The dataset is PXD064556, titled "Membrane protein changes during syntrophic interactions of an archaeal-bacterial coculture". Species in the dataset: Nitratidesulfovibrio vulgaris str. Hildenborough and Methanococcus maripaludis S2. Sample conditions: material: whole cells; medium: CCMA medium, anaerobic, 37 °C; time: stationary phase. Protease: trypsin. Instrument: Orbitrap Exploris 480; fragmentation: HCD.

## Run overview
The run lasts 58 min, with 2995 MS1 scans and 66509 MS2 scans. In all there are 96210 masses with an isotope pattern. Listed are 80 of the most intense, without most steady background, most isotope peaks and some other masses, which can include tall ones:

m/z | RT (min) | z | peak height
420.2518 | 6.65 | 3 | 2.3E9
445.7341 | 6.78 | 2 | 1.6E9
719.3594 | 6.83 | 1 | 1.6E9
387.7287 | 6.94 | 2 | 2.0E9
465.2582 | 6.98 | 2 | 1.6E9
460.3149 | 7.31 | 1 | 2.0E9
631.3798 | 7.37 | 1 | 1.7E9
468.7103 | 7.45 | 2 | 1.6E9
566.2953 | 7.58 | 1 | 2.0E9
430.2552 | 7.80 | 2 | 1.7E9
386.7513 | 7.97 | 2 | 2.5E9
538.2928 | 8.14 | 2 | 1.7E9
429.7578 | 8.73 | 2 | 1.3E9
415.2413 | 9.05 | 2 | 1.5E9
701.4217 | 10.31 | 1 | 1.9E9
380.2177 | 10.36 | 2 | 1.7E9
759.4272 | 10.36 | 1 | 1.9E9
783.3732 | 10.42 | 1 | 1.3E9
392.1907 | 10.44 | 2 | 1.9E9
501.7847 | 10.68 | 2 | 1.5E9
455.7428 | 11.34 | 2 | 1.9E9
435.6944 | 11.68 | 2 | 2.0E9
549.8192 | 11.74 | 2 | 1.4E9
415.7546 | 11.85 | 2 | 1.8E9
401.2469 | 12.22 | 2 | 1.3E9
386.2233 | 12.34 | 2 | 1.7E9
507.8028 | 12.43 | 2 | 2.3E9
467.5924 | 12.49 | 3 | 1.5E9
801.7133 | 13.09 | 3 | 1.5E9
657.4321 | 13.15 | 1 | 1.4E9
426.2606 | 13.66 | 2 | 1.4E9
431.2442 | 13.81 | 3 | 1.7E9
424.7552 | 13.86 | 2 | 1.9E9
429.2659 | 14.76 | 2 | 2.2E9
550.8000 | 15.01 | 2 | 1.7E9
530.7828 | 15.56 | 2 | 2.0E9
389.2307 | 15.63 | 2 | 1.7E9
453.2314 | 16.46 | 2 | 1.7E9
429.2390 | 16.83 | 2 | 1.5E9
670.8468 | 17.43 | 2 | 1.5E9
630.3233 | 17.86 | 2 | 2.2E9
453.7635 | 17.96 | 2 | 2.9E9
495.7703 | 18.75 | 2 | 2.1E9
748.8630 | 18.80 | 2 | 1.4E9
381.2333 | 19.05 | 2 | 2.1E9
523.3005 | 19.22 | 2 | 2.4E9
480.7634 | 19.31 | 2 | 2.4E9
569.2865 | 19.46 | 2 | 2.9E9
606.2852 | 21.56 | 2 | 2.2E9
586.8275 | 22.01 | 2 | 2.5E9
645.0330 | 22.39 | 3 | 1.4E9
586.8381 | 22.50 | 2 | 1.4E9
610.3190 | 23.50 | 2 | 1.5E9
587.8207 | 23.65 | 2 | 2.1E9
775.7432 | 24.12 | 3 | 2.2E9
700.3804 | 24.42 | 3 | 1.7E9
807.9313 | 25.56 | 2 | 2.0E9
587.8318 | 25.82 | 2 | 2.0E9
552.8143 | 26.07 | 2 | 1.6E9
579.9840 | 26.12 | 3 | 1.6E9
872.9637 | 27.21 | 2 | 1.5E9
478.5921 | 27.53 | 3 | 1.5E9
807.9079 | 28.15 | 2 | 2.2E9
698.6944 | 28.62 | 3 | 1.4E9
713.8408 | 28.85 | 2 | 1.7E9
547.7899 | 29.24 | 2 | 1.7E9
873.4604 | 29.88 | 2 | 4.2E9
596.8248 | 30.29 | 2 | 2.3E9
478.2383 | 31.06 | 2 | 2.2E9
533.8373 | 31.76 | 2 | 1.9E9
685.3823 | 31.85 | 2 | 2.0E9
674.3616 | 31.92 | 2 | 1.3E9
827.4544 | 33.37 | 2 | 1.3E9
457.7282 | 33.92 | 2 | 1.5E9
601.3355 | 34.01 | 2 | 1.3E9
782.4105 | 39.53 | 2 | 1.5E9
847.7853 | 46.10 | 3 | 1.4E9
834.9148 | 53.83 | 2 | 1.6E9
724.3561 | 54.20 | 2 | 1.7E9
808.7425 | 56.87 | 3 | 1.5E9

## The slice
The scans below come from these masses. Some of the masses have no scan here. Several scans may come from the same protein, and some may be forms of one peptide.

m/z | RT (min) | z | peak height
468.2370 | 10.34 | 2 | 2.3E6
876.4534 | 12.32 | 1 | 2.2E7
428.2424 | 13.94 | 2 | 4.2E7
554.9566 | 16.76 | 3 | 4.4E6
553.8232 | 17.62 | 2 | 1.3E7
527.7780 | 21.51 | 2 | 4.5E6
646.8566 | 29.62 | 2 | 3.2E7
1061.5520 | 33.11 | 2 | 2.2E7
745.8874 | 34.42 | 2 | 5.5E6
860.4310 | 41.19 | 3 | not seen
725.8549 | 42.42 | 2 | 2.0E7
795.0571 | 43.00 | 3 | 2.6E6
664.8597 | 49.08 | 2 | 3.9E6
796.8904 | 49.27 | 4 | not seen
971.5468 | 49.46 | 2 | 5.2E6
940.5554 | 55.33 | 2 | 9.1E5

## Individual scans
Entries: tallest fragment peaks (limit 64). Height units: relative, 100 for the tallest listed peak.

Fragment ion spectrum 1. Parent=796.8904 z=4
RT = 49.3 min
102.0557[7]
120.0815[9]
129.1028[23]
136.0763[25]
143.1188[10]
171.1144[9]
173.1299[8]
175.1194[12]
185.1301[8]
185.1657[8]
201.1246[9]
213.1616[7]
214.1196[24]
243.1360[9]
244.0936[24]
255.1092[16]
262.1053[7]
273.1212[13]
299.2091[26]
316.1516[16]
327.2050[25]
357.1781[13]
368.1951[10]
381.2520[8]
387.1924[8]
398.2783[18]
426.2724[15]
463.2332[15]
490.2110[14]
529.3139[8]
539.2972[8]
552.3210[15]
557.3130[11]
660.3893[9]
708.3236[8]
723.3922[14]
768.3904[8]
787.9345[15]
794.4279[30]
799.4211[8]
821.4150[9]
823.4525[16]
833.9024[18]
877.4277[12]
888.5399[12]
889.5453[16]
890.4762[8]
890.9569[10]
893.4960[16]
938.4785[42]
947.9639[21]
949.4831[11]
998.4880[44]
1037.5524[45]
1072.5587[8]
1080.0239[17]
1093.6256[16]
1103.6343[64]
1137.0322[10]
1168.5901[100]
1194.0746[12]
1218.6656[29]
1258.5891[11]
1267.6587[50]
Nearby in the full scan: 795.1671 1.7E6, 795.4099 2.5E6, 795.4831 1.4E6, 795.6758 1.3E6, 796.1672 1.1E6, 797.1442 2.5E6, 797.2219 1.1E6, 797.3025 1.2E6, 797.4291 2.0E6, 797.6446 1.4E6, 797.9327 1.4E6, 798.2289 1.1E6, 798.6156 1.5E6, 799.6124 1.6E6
Peak assignments: 175.12 y1 +R | 708.32 y6 | 821.42 y7 +I | 949.48 y8 +K | 539.30 y9²⁺ +K | 768.39 y13²⁺ | 833.90 y14²⁺ +M | 947.96 y16²⁺ +DI | 998.49 y17²⁺ +T | 1080.02 y18²⁺ +Y | 1137.03 y19²⁺ +N | 1194.07 y20²⁺ +N | 1258.59 y21²⁺ +E | 273.12 b3 +NGT | 255.11 b3-H2O | 368.20 b4-H2O | 357.18 int. LEN | 102.06 Imm-E | 136.08 Imm-Y
Rank 1: NGTLAVLENNYTDIMDDIDKKIESETSR (confidence 0.99)
Protein: Flagellar hook-associated protein 2 (DVU_0863, Q72DR6, Nitratidesulfovibrio vulgaris)
Likely also present: GVGLVMVDYLQLMR [z=2] - 214.12 b3 | 327.21 b4 | 426.27 b5 | 557.31 b6 | 660.39 y5 | 823.45 y6 | 938.48 y7 | 1037.55 y8 | 1168.59 y9 | 1267.66 y10

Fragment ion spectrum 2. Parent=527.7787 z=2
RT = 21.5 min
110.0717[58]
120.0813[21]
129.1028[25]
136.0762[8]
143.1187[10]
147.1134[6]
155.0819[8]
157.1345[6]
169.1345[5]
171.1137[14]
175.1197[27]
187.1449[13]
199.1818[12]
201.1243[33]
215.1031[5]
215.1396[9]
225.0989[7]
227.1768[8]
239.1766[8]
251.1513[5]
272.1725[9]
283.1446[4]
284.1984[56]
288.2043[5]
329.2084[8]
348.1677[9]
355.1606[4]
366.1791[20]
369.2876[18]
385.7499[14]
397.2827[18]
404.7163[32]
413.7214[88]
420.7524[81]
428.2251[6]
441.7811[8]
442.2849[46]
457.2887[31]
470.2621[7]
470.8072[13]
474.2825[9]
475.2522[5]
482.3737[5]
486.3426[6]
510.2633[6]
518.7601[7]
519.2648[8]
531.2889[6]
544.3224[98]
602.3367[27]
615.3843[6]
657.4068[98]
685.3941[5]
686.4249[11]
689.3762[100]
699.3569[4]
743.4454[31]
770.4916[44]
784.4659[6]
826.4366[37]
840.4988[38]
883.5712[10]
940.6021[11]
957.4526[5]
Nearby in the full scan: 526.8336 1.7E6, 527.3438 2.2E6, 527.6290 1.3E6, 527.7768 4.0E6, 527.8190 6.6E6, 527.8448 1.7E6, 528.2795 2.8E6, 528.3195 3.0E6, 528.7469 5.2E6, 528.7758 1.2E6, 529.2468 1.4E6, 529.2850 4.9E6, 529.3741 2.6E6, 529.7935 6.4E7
Peak assignments: 175.12 y1 +R | 288.20 y2 +L | 474.28 y3 +W | 689.38 y5 +SQ | 826.44 y6 +H | 413.72 y6²⁺ | 470.26 y7²⁺ +I | 366.18 b3 +DIH | 404.72 y6-H2O²⁺ | 348.17 b3-H2O | 201.12 a2 | 519.26 prec-NH3²⁺ | 110.07 Imm-H
Rank 1: DIHSQWLR (confidence 0.99)
Protein: Spore protein YkvP/CgeB glycosyl transferase-like domain-containing protein (Dvul_1664, A0A0H3A8P5, Nitratidesulfovibrio vulgaris)
Likely also present: LGLLLSGKPR [z=2] - 171.11 b2 | 272.17 y2 | 284.20 b3 | 397.28 b4 | 457.29 y4 | 544.32 y5 | 657.41 y6 | 770.49 y7 | 883.57 y8 | 940.60 y9

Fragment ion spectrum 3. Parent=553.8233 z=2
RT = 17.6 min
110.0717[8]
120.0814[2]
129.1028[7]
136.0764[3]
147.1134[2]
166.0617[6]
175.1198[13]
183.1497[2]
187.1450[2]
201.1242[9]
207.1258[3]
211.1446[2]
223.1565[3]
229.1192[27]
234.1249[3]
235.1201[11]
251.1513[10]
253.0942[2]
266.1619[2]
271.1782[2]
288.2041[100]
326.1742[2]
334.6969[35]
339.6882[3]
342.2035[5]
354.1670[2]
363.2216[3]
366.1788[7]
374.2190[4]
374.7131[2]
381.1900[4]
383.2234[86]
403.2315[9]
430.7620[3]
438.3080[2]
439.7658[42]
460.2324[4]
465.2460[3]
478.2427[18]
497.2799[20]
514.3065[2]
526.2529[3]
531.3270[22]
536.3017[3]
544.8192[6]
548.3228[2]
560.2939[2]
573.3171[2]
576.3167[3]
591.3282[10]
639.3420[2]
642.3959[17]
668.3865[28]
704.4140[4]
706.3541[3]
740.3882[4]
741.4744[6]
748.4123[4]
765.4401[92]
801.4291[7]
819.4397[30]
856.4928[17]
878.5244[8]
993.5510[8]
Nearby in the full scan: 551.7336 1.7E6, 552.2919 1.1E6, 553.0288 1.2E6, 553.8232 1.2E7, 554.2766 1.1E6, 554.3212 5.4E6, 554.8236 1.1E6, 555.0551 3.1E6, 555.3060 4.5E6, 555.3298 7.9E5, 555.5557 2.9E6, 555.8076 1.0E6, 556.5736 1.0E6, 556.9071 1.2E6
Peak assignments: 175.12 y1 +R | 642.40 y6 | 856.49 y8 +DV | 993.55 y9 +H | 497.28 y9²⁺ | 251.15 b2 +LH | 366.18 b3 +D | 465.25 b4 +V | 223.16 a2 | 544.82 prec-H2O²⁺ | 110.07 Imm-H
Rank 1: LHDVPVSLAR (confidence 0.85); else LHDVPVSALR (confidence 0.15)
Protein: Translocation and assembly module TamB C-terminal domain-containing protein (DVU_2101, Q72A96, Nitratidesulfovibrio vulgaris)

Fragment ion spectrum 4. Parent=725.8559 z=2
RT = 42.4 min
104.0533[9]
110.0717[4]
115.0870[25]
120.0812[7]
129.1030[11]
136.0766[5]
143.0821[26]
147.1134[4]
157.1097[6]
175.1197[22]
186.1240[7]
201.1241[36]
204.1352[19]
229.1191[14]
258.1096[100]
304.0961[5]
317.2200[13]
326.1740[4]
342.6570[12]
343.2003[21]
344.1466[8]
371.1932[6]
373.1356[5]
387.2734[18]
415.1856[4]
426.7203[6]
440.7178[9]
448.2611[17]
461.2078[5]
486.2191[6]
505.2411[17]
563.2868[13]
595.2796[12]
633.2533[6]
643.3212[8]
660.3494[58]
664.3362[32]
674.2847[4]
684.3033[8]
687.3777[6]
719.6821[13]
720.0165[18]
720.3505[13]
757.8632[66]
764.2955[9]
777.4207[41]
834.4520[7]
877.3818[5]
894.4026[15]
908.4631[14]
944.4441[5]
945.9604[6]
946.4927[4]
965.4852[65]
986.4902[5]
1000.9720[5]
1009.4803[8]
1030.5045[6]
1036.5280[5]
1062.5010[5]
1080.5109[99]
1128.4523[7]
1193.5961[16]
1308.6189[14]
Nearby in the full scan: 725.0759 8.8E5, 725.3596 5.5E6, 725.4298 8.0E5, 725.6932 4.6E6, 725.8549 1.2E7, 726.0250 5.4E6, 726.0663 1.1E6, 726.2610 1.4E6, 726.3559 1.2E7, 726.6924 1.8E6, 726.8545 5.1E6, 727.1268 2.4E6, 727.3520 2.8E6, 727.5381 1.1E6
Peak assignments: 147.11 y1 +K | 204.14 y2 +G | 317.22 y3 +L | 448.26 y4 +M | 563.29 y5 +D | 664.34 y6 +T | 777.42 y7 +L | 908.46 y8 +M | 965.49 y9 +G | 1080.51 y10 +D | 1193.60 y11 +I | 1308.62 y12 +D | 143.08 b2 +AA | 258.11 b3 +D | 371.19 b4 +I | 486.22 b5 +D | 674.28 b7 +GM | 129.10 y1-H2O | 186.12 y2-H2O | 1062.50 y10-H2O | 115.09 a2 | 343.20 a4 | 201.12 int. DI-CO | 229.12 int. DI | 304.10 int. DGM | 344.15 int. DID | 415.19 int. ADID | 461.21 int. MLTD | 104.05 Imm-M
Rank 1: AADIDGMLTDMLGK (confidence 0.99)
Protein: Flagellar hook-associated protein 2 (DVU_0863, Q72DR6, Nitratidesulfovibrio vulgaris)

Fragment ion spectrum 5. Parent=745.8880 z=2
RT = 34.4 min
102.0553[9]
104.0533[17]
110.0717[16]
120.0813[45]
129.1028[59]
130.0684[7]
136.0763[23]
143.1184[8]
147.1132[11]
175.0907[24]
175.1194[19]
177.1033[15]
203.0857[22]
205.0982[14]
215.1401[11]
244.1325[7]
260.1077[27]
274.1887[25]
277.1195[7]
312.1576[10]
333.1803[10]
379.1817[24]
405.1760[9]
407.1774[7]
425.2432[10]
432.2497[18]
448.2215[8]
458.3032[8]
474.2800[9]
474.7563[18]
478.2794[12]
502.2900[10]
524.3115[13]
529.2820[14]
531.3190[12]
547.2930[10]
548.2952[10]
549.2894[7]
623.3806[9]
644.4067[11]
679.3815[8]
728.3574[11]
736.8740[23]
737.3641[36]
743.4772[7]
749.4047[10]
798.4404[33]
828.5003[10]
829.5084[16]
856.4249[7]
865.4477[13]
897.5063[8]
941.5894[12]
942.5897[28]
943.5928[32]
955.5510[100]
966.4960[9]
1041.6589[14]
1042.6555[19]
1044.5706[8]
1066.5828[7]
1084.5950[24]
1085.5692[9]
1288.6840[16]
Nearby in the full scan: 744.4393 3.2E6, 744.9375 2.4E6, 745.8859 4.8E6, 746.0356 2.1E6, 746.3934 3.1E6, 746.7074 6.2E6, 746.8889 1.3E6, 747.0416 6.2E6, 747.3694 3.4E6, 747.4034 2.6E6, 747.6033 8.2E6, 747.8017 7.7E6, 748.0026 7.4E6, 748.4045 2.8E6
Peak assignments: 147.11 y1 +K | 333.18 y3 +AD | 432.25 y4 +V | 531.32 y5 +V | 644.41 y6 +L | 743.48 y7 +V | 955.55 y9 +PD | 478.28 y9²⁺ | 1084.60 y10 +E | 1288.68 y12 +GF | 203.09 b2 +MA | 260.11 b3 +G | 407.18 b4 +F | 129.10 y1-H2O | 244.13 y2-H2O | 1066.58 y10-H2O | 175.09 a2 | 379.18 a4 | 736.87 prec-H2O²⁺ | 737.36 prec-NH3²⁺ | 277.12 int. FE | 312.16 int. PDV | 405.18 int. AGFE | 425.24 int. PDVL | 524.31 int. PDVLV | 623.38 int. PDVLVV | 102.06 Imm-E | 104.05 Imm-M | 120.08 Imm-F
Rank 1: MAGFEPDVLVVADK (confidence 0.99)
Protein: Spore protein YkvP/CgeB glycosyl transferase-like domain-containing protein (Dvul_1664, A0A0H3A8P5, Nitratidesulfovibrio vulgaris)
Likely also present: FGDKVIANLELLR [z=2] - 175.12 y1 | 205.10 b2 | 448.22 b4 | 547.29 b5 | 828.50 y7 | 941.59 y8

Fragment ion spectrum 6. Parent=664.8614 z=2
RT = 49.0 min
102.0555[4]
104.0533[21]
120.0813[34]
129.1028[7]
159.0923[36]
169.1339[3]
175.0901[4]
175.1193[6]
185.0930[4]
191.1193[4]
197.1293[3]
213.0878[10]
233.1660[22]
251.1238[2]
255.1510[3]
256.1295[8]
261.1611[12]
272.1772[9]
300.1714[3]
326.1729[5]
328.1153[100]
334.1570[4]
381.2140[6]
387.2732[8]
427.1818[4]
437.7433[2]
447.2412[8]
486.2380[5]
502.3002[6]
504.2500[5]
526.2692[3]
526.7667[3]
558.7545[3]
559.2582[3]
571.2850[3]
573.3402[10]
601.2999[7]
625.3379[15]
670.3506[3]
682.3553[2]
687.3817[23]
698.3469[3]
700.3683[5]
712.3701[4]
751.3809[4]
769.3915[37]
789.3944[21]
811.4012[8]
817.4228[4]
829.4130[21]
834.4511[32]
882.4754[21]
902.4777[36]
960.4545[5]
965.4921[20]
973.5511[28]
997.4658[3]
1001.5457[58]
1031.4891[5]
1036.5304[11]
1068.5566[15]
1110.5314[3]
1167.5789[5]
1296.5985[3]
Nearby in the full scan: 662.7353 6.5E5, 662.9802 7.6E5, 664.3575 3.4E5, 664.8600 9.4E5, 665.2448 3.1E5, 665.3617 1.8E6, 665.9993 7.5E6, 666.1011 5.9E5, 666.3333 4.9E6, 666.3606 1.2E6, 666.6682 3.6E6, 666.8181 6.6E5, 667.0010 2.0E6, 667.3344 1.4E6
Peak assignments: 381.21 y3 +FSK | 625.34 y5 +PF | 712.37 y6 +S | 769.39 y7 +G | 882.48 y8 +L | 1068.56 y9 +W | 261.16 b2 +LF | 447.24 b3 +W | 129.10 y1-H2O | 751.38 y7-H2O | 526.27 y9-NH3²⁺ | 233.17 a2 | 120.08 Imm-F | 159.09 Imm-W | 526.77 y9-NH3²⁺ iso1
Rank 1: LFWLGSPFFSK (confidence 0.99)
Protein: Spore protein YkvP/CgeB glycosyl transferase-like domain-containing protein (Dvul_1664, A0A0H3A8P5, Nitratidesulfovibrio vulgaris)

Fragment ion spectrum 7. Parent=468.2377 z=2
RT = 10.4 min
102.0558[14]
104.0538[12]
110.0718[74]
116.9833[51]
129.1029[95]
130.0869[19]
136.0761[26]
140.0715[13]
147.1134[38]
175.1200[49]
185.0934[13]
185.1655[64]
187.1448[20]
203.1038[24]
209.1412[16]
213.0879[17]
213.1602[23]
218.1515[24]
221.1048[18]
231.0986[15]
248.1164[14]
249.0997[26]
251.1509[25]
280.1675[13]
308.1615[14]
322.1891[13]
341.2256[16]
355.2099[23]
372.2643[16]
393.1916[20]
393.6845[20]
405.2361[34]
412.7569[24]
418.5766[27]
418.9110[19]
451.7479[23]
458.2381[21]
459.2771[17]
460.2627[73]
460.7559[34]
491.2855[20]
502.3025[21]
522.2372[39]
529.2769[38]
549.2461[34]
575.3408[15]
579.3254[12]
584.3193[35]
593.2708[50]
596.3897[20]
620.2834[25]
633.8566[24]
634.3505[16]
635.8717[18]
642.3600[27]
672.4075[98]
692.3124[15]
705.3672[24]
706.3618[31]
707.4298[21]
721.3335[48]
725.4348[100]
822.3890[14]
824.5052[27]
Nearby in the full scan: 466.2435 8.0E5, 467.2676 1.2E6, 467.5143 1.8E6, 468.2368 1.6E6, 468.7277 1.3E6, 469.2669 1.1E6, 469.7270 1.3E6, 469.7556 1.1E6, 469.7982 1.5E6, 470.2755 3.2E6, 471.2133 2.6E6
Peak assignments: 175.12 y1 +R | 549.25 y5 | 620.28 y6 +A | 721.33 y7 +T | 822.39 y8 +T | 187.14 a2 | 102.06 Imm-E | 104.05 Imm-M
Rank 1: LTTAGGEMR (confidence 0.90)
Protein: Translocation and assembly module TamB C-terminal domain-containing protein (DVU_2101, Q72A96, Nitratidesulfovibrio vulgaris)

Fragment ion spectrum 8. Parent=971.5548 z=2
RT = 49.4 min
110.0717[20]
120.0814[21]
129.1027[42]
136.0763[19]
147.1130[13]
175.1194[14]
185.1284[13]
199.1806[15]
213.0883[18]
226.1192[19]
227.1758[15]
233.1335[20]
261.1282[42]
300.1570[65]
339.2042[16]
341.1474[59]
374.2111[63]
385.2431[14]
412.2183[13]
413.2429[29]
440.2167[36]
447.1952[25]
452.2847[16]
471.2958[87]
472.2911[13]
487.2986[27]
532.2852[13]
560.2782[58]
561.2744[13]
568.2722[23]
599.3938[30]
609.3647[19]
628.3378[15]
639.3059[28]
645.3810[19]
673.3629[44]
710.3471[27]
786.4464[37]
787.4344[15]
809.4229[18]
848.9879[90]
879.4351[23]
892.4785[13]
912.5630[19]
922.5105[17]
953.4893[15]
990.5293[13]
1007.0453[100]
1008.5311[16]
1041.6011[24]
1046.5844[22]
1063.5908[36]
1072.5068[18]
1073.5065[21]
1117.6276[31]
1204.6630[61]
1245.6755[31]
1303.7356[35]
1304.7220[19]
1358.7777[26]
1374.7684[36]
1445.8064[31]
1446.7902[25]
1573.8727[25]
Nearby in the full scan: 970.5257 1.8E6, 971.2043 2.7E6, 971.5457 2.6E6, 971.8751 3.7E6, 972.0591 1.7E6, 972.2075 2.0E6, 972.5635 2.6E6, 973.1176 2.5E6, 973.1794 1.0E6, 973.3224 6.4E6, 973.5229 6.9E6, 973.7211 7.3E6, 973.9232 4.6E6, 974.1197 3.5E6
Peak assignments: no ion series assigned
Rank 1: no confident match
Some peaks fit a peptide that may have been co-isolated: ADLIM(+15.99)ILLPDQVQAAVYEAEIKPNLK [z=3] - 147.11 y1 | 300.16 b3 | 413.24 b4 | 471.30 y4 | 560.28 b5 | 673.36 b6 | 786.45 b7 | 1041.60 y9 | 1204.66 y10 | 1374.77 y12 | 1445.81 y13

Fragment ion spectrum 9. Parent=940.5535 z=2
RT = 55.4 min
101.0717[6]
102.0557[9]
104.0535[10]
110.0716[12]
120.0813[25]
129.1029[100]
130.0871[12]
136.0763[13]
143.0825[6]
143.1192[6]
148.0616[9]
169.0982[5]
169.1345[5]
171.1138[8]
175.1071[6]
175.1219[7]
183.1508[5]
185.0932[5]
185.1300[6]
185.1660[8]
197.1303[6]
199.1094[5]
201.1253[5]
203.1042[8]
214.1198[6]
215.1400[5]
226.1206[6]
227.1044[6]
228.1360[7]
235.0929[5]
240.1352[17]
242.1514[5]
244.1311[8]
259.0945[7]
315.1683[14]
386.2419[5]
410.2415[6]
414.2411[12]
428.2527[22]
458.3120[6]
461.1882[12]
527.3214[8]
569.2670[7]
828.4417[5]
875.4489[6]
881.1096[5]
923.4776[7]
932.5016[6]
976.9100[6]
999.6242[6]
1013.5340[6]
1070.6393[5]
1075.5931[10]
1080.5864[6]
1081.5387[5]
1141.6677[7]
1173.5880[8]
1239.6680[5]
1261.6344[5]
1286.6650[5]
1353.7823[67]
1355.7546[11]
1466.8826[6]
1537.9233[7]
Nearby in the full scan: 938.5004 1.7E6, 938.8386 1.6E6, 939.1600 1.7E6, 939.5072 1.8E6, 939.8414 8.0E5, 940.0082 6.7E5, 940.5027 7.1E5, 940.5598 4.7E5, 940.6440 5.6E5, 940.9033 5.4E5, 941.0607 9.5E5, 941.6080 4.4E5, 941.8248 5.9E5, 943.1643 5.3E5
Peak assignments: 175.12 y1 +R | 458.31 y4 +IAV | 999.62 y9 | 1070.64 y10 +A | 1353.78 y13 +PDA | 1466.88 y14 +L | 1537.92 y15 +A | 244.13 b3 +VSG | 414.24 b5 +VA | 527.32 b6 +L | 169.10 b2-H2O | 226.12 b3-H2O | 386.24 a5 | 228.14 int. GVA | 315.17 int. SGVA
Rank 1: VSGVALPDAASLLLDIAVR (confidence 0.90)
Protein: Translocation and assembly module TamB C-terminal domain-containing protein (DVU_2101, Q72A96, Nitratidesulfovibrio vulgaris)

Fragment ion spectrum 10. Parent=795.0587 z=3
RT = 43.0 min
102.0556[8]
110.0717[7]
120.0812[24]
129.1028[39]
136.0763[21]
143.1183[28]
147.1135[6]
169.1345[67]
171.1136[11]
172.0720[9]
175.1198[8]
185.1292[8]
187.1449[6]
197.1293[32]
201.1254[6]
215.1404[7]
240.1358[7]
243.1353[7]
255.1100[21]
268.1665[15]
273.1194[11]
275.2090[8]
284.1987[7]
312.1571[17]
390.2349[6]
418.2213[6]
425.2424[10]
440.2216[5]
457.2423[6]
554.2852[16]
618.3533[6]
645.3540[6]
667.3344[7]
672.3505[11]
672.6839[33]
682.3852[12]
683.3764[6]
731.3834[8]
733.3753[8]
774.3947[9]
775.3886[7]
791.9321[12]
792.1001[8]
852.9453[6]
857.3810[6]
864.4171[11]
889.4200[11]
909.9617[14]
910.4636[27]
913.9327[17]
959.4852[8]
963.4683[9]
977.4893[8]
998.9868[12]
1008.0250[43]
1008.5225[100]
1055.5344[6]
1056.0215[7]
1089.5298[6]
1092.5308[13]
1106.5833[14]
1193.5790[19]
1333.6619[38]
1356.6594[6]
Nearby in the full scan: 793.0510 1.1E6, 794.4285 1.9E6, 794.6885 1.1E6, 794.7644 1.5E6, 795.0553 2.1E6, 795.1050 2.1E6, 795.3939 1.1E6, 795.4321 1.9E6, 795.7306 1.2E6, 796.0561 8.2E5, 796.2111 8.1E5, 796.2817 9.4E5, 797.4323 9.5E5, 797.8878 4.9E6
Peak assignments: 147.11 y1 +K | 275.21 y2 +K | 390.23 y3 +D | 618.35 y5 +DI | 733.38 y6 +D | 864.42 y7 +M | 977.49 y8 +I | 1092.53 y9 +D | 1193.58 y10 +T | 857.38 y14²⁺ | 913.93 y15²⁺ +L | 963.47 y16²⁺ +V | 998.99 y17²⁺ +A | 1055.53 y18²⁺ +L | 172.07 b2 +NG | 273.12 b3 +T | 457.24 b5 +LA | 129.10 y1-H2O | 959.49 y8-H2O | 255.11 b3-H2O | 440.22 b5-NH3 | 1008.52 b10-H2O | 284.20 int. LAV | 102.06 Imm-E | 136.08 Imm-Y
Rank 1: NGTLAVLENNYTDIMDDIDKK at M+1 (confidence 0.99)
Protein: Flagellar hook-associated protein 2 (DVU_0863, Q72DR6, Nitratidesulfovibrio vulgaris)

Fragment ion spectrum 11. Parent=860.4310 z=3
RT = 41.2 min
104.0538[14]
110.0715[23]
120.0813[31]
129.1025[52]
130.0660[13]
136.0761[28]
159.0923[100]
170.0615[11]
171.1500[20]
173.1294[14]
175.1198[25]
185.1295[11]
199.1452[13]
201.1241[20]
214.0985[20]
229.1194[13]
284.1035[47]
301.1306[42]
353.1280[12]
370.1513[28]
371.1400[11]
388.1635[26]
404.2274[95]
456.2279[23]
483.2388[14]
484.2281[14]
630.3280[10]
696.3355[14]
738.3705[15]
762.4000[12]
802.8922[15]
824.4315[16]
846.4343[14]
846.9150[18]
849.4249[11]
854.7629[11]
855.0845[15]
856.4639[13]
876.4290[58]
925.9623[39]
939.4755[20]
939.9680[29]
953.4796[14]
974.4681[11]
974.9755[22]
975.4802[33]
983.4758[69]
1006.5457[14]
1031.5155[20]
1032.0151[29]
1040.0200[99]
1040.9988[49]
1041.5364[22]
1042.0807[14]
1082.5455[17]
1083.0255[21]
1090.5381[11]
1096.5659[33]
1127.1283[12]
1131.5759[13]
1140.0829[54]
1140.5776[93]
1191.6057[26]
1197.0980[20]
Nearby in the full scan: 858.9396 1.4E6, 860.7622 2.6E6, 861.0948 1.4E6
Peak assignments: 175.12 y1 +R | 404.23 y3 +TQ | 696.34 y5 +YE | 824.43 y6 +K | 953.48 y7 +E | 1090.54 y8 +H | 738.37 y12²⁺ | 802.89 y13²⁺ +E | 876.43 y14²⁺ +F | 925.96 y15²⁺ +V | 983.48 y16²⁺ +D | 1040.02 y17²⁺ +I | 1096.57 y18²⁺ +I | 1140.08 y19²⁺ +S | 1197.10 y20²⁺ +N | 301.13 b2 +WN | 388.16 b3 +S | 974.47 y16-H2O²⁺ | 1031.52 y17-NH3²⁺ | 1131.58 y19-NH3²⁺ | 284.10 b2-NH3 | 370.15 b3-H2O | 371.14 b3-NH3 | 483.24 b4-H2O | 484.23 b4-NH3 | 173.13 int. SI-CO | 201.12 int. SI | 229.12 int. ID | 110.07 Imm-H | 120.08 Imm-F | 136.08 Imm-Y | 159.09 Imm-W | 974.98 y16-H2O²⁺ iso1 | 975.48 y16-H2O²⁺ iso2 | 1032.02 y17-NH3²⁺ iso1 | 1140.58 y19²⁺ iso1
Rank 1: WNSIIDVFENGLTHEKYETQR (confidence 0.75)

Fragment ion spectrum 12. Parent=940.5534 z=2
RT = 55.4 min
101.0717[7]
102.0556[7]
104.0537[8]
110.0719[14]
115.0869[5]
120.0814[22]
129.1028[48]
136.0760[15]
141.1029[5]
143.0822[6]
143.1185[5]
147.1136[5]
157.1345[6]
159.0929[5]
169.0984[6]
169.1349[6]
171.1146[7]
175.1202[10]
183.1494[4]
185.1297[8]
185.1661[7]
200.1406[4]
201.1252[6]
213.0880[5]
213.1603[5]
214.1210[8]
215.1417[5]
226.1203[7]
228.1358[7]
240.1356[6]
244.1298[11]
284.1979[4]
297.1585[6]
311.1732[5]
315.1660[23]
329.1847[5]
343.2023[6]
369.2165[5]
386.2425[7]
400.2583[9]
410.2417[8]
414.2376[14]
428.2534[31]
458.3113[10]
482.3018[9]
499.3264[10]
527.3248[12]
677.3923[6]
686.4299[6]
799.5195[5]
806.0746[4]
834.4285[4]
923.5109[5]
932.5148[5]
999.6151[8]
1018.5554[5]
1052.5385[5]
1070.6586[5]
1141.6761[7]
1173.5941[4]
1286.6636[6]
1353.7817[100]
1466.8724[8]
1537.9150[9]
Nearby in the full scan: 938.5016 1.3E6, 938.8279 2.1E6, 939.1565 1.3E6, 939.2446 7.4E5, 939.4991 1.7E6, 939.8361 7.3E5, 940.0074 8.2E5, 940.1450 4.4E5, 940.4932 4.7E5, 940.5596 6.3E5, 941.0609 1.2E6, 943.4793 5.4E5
The same precursor as scan 9 and at about the same time. The peaks in common include scan 9's b6, y1, y4, y9, y10, y13, y14 and y15.
Peak assignments: 175.12 y1 +R | 458.31 y4 +IAV | 686.43 y6 +LD | 799.52 y7 +L | 999.62 y9 +SL | 1070.66 y10 +A | 1141.68 y11 +A | 1353.78 y13 +PD | 677.39 y13²⁺ | 1466.87 y14 +L | 1537.92 y15 +A | 244.13 b3 +VSG | 343.20 b4 +V | 414.24 b5 +A | 527.32 b6 +L | 169.10 b2-H2O | 226.12 b3-H2O | 386.24 a5 | 499.33 a6 | 228.14 int. GVA | 284.20 int. VAL | 315.17 int. SGVA
Rank 1: VSGVALPDAASLLLDIAVR (confidence 0.99)
Protein: Translocation and assembly module TamB C-terminal domain-containing protein (DVU_2101, Q72A96, Nitratidesulfovibrio vulgaris)

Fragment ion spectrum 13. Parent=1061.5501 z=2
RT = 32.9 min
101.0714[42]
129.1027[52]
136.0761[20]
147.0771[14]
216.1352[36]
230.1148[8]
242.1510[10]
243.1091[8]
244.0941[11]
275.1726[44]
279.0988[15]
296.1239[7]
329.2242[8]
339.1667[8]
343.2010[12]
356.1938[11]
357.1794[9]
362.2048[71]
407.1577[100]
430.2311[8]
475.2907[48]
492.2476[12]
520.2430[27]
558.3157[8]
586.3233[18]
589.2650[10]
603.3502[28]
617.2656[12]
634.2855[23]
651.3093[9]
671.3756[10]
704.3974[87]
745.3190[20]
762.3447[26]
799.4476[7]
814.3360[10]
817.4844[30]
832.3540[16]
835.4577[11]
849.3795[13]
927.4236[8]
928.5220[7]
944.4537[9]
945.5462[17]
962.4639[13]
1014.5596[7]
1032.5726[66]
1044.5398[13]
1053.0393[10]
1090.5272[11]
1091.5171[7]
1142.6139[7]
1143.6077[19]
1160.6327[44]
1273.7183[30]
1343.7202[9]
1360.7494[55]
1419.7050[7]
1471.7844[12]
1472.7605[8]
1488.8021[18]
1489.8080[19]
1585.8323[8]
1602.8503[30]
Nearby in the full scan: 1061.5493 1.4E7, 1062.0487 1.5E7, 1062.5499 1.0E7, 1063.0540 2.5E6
Peak assignments: 147.08 y1 +Q | 275.17 y2 +K | 362.20 y3 +S | 475.29 y4 +L | 603.35 y5 +Q | 704.40 y6 +T | 817.48 y7 +I | 945.55 y8 +Q | 1032.57 y9 +S | 1160.63 y10 +Q | 1273.72 y11 +L | 1360.75 y12 +S | 1488.80 y13 +Q | 1602.85 y14 +N | 279.10 b2 +YD | 407.16 b3 +Q | 520.24 b4 +L | 634.29 b5 +N | 762.34 b6 +Q | 849.38 b7 +S | 962.46 b8 +L | 1090.53 b9 +Q | 586.32 y5-NH3 | 928.52 y8-NH3 | 1014.56 y9-H2O | 1142.61 y10-H2O | 1143.61 y10-NH3 | 1343.72 y12-NH3 | 1471.78 y13-NH3 | 1585.83 y14-NH3 | 617.27 b5-NH3 | 745.32 b6-NH3 | 832.35 b7-NH3 | 944.45 b8-H2O | 492.25 a4 | 1053.04 prec-NH3²⁺ | 216.14 int. SK | 230.11 int. TQ | 242.15 int. QL | 243.11 int. NQ | 244.09 int. DQ | 343.20 int. QIT | 356.19 int. QLN | 357.18 int. DQL | 430.23 int. SQIT | 101.07 Imm-Q | 136.08 Imm-Y | 1489.81 y13 iso1
Rank 1: YDQLNQSLQSQITQLSKQ (confidence 0.99)
Protein: Flagellar hook-associated protein 2 (DVU_0863, Q72DR6, Nitratidesulfovibrio vulgaris)

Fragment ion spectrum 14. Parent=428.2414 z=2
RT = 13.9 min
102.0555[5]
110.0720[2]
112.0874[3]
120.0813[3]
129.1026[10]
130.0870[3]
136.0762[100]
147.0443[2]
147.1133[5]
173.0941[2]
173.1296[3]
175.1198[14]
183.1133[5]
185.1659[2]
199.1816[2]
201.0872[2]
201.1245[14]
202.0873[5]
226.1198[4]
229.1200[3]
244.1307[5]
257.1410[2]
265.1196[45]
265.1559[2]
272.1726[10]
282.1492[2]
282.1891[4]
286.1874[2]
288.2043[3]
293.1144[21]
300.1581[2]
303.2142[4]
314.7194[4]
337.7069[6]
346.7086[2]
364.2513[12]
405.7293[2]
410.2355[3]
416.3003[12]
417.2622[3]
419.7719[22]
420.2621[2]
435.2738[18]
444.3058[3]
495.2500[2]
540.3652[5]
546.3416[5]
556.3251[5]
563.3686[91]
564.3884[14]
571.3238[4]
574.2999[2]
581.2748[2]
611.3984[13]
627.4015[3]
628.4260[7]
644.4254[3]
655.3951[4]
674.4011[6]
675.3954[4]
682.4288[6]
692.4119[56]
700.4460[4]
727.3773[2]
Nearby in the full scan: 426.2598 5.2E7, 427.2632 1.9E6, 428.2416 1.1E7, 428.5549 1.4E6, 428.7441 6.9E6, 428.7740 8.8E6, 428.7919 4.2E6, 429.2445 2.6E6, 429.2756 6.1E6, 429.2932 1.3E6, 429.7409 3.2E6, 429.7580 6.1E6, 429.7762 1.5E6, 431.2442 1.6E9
Peak assignments: no ion series assigned
Rank 1: unidentified

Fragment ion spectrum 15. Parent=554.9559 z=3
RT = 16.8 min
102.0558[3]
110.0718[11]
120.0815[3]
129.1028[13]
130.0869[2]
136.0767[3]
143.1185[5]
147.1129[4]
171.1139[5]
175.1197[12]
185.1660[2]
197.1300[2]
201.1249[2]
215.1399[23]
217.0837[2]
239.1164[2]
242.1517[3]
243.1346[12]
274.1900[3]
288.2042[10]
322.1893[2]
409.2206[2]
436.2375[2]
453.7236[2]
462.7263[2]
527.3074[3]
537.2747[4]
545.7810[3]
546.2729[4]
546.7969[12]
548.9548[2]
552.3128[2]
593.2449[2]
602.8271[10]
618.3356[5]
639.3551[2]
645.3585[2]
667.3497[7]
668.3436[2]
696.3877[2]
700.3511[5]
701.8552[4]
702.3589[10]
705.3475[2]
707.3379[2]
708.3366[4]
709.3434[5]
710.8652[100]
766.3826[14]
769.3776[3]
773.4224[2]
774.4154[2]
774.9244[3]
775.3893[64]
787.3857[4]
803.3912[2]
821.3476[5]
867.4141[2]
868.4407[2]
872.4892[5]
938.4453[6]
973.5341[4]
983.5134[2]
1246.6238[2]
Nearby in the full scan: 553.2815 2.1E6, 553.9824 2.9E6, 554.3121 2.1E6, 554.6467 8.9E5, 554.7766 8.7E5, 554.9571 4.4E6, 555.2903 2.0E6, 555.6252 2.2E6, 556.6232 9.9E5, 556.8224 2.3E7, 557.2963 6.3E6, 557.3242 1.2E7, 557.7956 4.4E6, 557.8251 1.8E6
Peak assignments: 175.12 y1 +R | 618.34 y4 +KWE | 602.83 y9²⁺ | 667.35 y10²⁺ +E | 710.87 y11²⁺ +S | 775.39 y12²⁺ +E | 243.13 b2 +IE | 803.39 b7 | 701.86 y11-H2O²⁺ | 766.38 y12-H2O²⁺ | 215.14 a2 | 548.95 prec-H2O³⁺ | 217.08 int. ES | 102.06 Imm-E
Rank 1: IESETSRIEKWER (confidence 0.98)
Protein: Flagellar hook-associated protein 2 (DVU_0863, Q72DR6, Nitratidesulfovibrio vulgaris)

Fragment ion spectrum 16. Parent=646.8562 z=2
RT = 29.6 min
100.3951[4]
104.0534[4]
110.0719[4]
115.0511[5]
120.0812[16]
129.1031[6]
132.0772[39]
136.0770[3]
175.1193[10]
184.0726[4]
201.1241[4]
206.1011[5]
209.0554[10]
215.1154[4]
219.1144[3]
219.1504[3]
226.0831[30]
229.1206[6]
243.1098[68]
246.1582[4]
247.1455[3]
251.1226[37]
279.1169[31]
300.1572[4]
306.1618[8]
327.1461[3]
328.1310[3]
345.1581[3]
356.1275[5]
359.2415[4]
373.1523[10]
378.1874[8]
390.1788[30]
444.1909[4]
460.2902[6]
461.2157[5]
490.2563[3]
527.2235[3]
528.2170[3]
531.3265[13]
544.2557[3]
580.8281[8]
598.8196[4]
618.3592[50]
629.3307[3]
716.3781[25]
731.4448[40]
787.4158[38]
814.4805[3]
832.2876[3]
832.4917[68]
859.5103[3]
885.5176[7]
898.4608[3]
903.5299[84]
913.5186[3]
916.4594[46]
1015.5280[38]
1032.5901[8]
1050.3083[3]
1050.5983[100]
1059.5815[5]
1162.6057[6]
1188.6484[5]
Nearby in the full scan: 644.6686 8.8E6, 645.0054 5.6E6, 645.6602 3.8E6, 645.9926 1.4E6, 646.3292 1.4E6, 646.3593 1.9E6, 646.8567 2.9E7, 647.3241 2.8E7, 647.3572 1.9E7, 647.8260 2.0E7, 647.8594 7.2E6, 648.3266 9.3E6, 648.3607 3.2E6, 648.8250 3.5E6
Peak assignments: 175.12 y1 +R | 246.16 y2 +A | 359.24 y3 +L | 460.29 y4 +T | 531.33 y5 +A | 618.36 y6 +S | 731.44 y7 +L | 832.49 y8 +T | 903.53 y9 +A | 1050.60 y10 +F | 243.11 b2 +NQ | 390.18 b3 +F | 461.22 b4 +A | 814.48 y8-H2O | 885.52 y9-H2O | 1032.59 y10-H2O | 580.83 y11-H2O²⁺ | 226.08 b2-NH3 | 373.15 b3-NH3 | 444.19 b4-NH3 | 544.26 b5-H2O | 916.46 b9-H2O | 215.12 a2 | 201.12 int. LS | 219.11 int. FA | 120.08 Imm-F
Rank 1: NQFATLSATLAR (confidence 0.99)
Protein: Flagellar hook-associated protein 2 (DVU_0863, Q72DR6, Nitratidesulfovibrio vulgaris)
Likely also present: MFVEAAPIEMR [z=2] - 279.12 b2 | 306.16 y2 | 378.19 b3 | 716.38 y6 | 787.42 y7 | 1015.53 y9

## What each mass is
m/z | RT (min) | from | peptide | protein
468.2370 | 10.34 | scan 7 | LTTAGGEMR | Translocation and assembly module TamB C-terminal domain-containing protein (Q72A96)
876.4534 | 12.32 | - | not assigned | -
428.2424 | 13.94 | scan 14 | not assigned | -
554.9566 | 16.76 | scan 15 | IESETSRIEKWER | Flagellar hook-associated protein 2 (Q72DR6)
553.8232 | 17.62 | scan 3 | LHDVPVSLAR | Translocation and assembly module TamB C-terminal domain-containing protein (Q72A96)
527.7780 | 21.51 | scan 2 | DIHSQWLR | Spore protein YkvP/CgeB glycosyl transferase-like domain-containing protein (A0A0H3A8P5)
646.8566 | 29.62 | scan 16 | NQFATLSATLAR | Flagellar hook-associated protein 2 (Q72DR6)
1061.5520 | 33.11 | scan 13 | YDQLNQSLQSQITQLSKQ | Flagellar hook-associated protein 2 (Q72DR6)
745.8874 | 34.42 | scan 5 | MAGFEPDVLVVADK | Spore protein YkvP/CgeB glycosyl transferase-like domain-containing protein (A0A0H3A8P5)
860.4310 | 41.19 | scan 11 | WNSIIDVFENGLTHEKYETQR (uncertain) | -
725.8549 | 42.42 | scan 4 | AADIDGMLTDMLGK | Flagellar hook-associated protein 2 (Q72DR6)
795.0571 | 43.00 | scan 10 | NGTLAVLENNYTDIMDDIDKK at M+1 | Flagellar hook-associated protein 2 (Q72DR6)
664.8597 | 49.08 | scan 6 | LFWLGSPFFSK | Spore protein YkvP/CgeB glycosyl transferase-like domain-containing protein (A0A0H3A8P5)
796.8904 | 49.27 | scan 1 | NGTLAVLENNYTDIMDDIDKKIESETSR | Flagellar hook-associated protein 2 (Q72DR6)
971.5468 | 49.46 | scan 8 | not assigned | -
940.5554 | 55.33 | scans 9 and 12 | VSGVALPDAASLLLDIAVR | Translocation and assembly module TamB C-terminal domain-containing protein (Q72A96)

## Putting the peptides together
- Scans 1, 4, 10, 13, 15 and 16: 6 peptides of Flagellar hook-associated protein 2 (DVU_0863, Q72DR6, Nitratidesulfovibrio vulgaris). These scans cover residues 495-542 and 546-575 of its 575 residues.
- Scans 2, 5 and 6: 3 peptides of Spore protein YkvP/CgeB glycosyl transferase-like domain-containing protein (Dvul_1664, A0A0H3A8P5, Nitratidesulfovibrio vulgaris). These scans cover residues 57-67, 95-108 and 347-354 of its 384 residues.
- Scans 3, 7, 9 and 12: 3 peptides of Translocation and assembly module TamB C-terminal domain-containing protein (DVU_2101, Q72A96, Nitratidesulfovibrio vulgaris). These scans cover residues 1023-1031, 1135-1144 and 1511-1529 of its 1783 residues.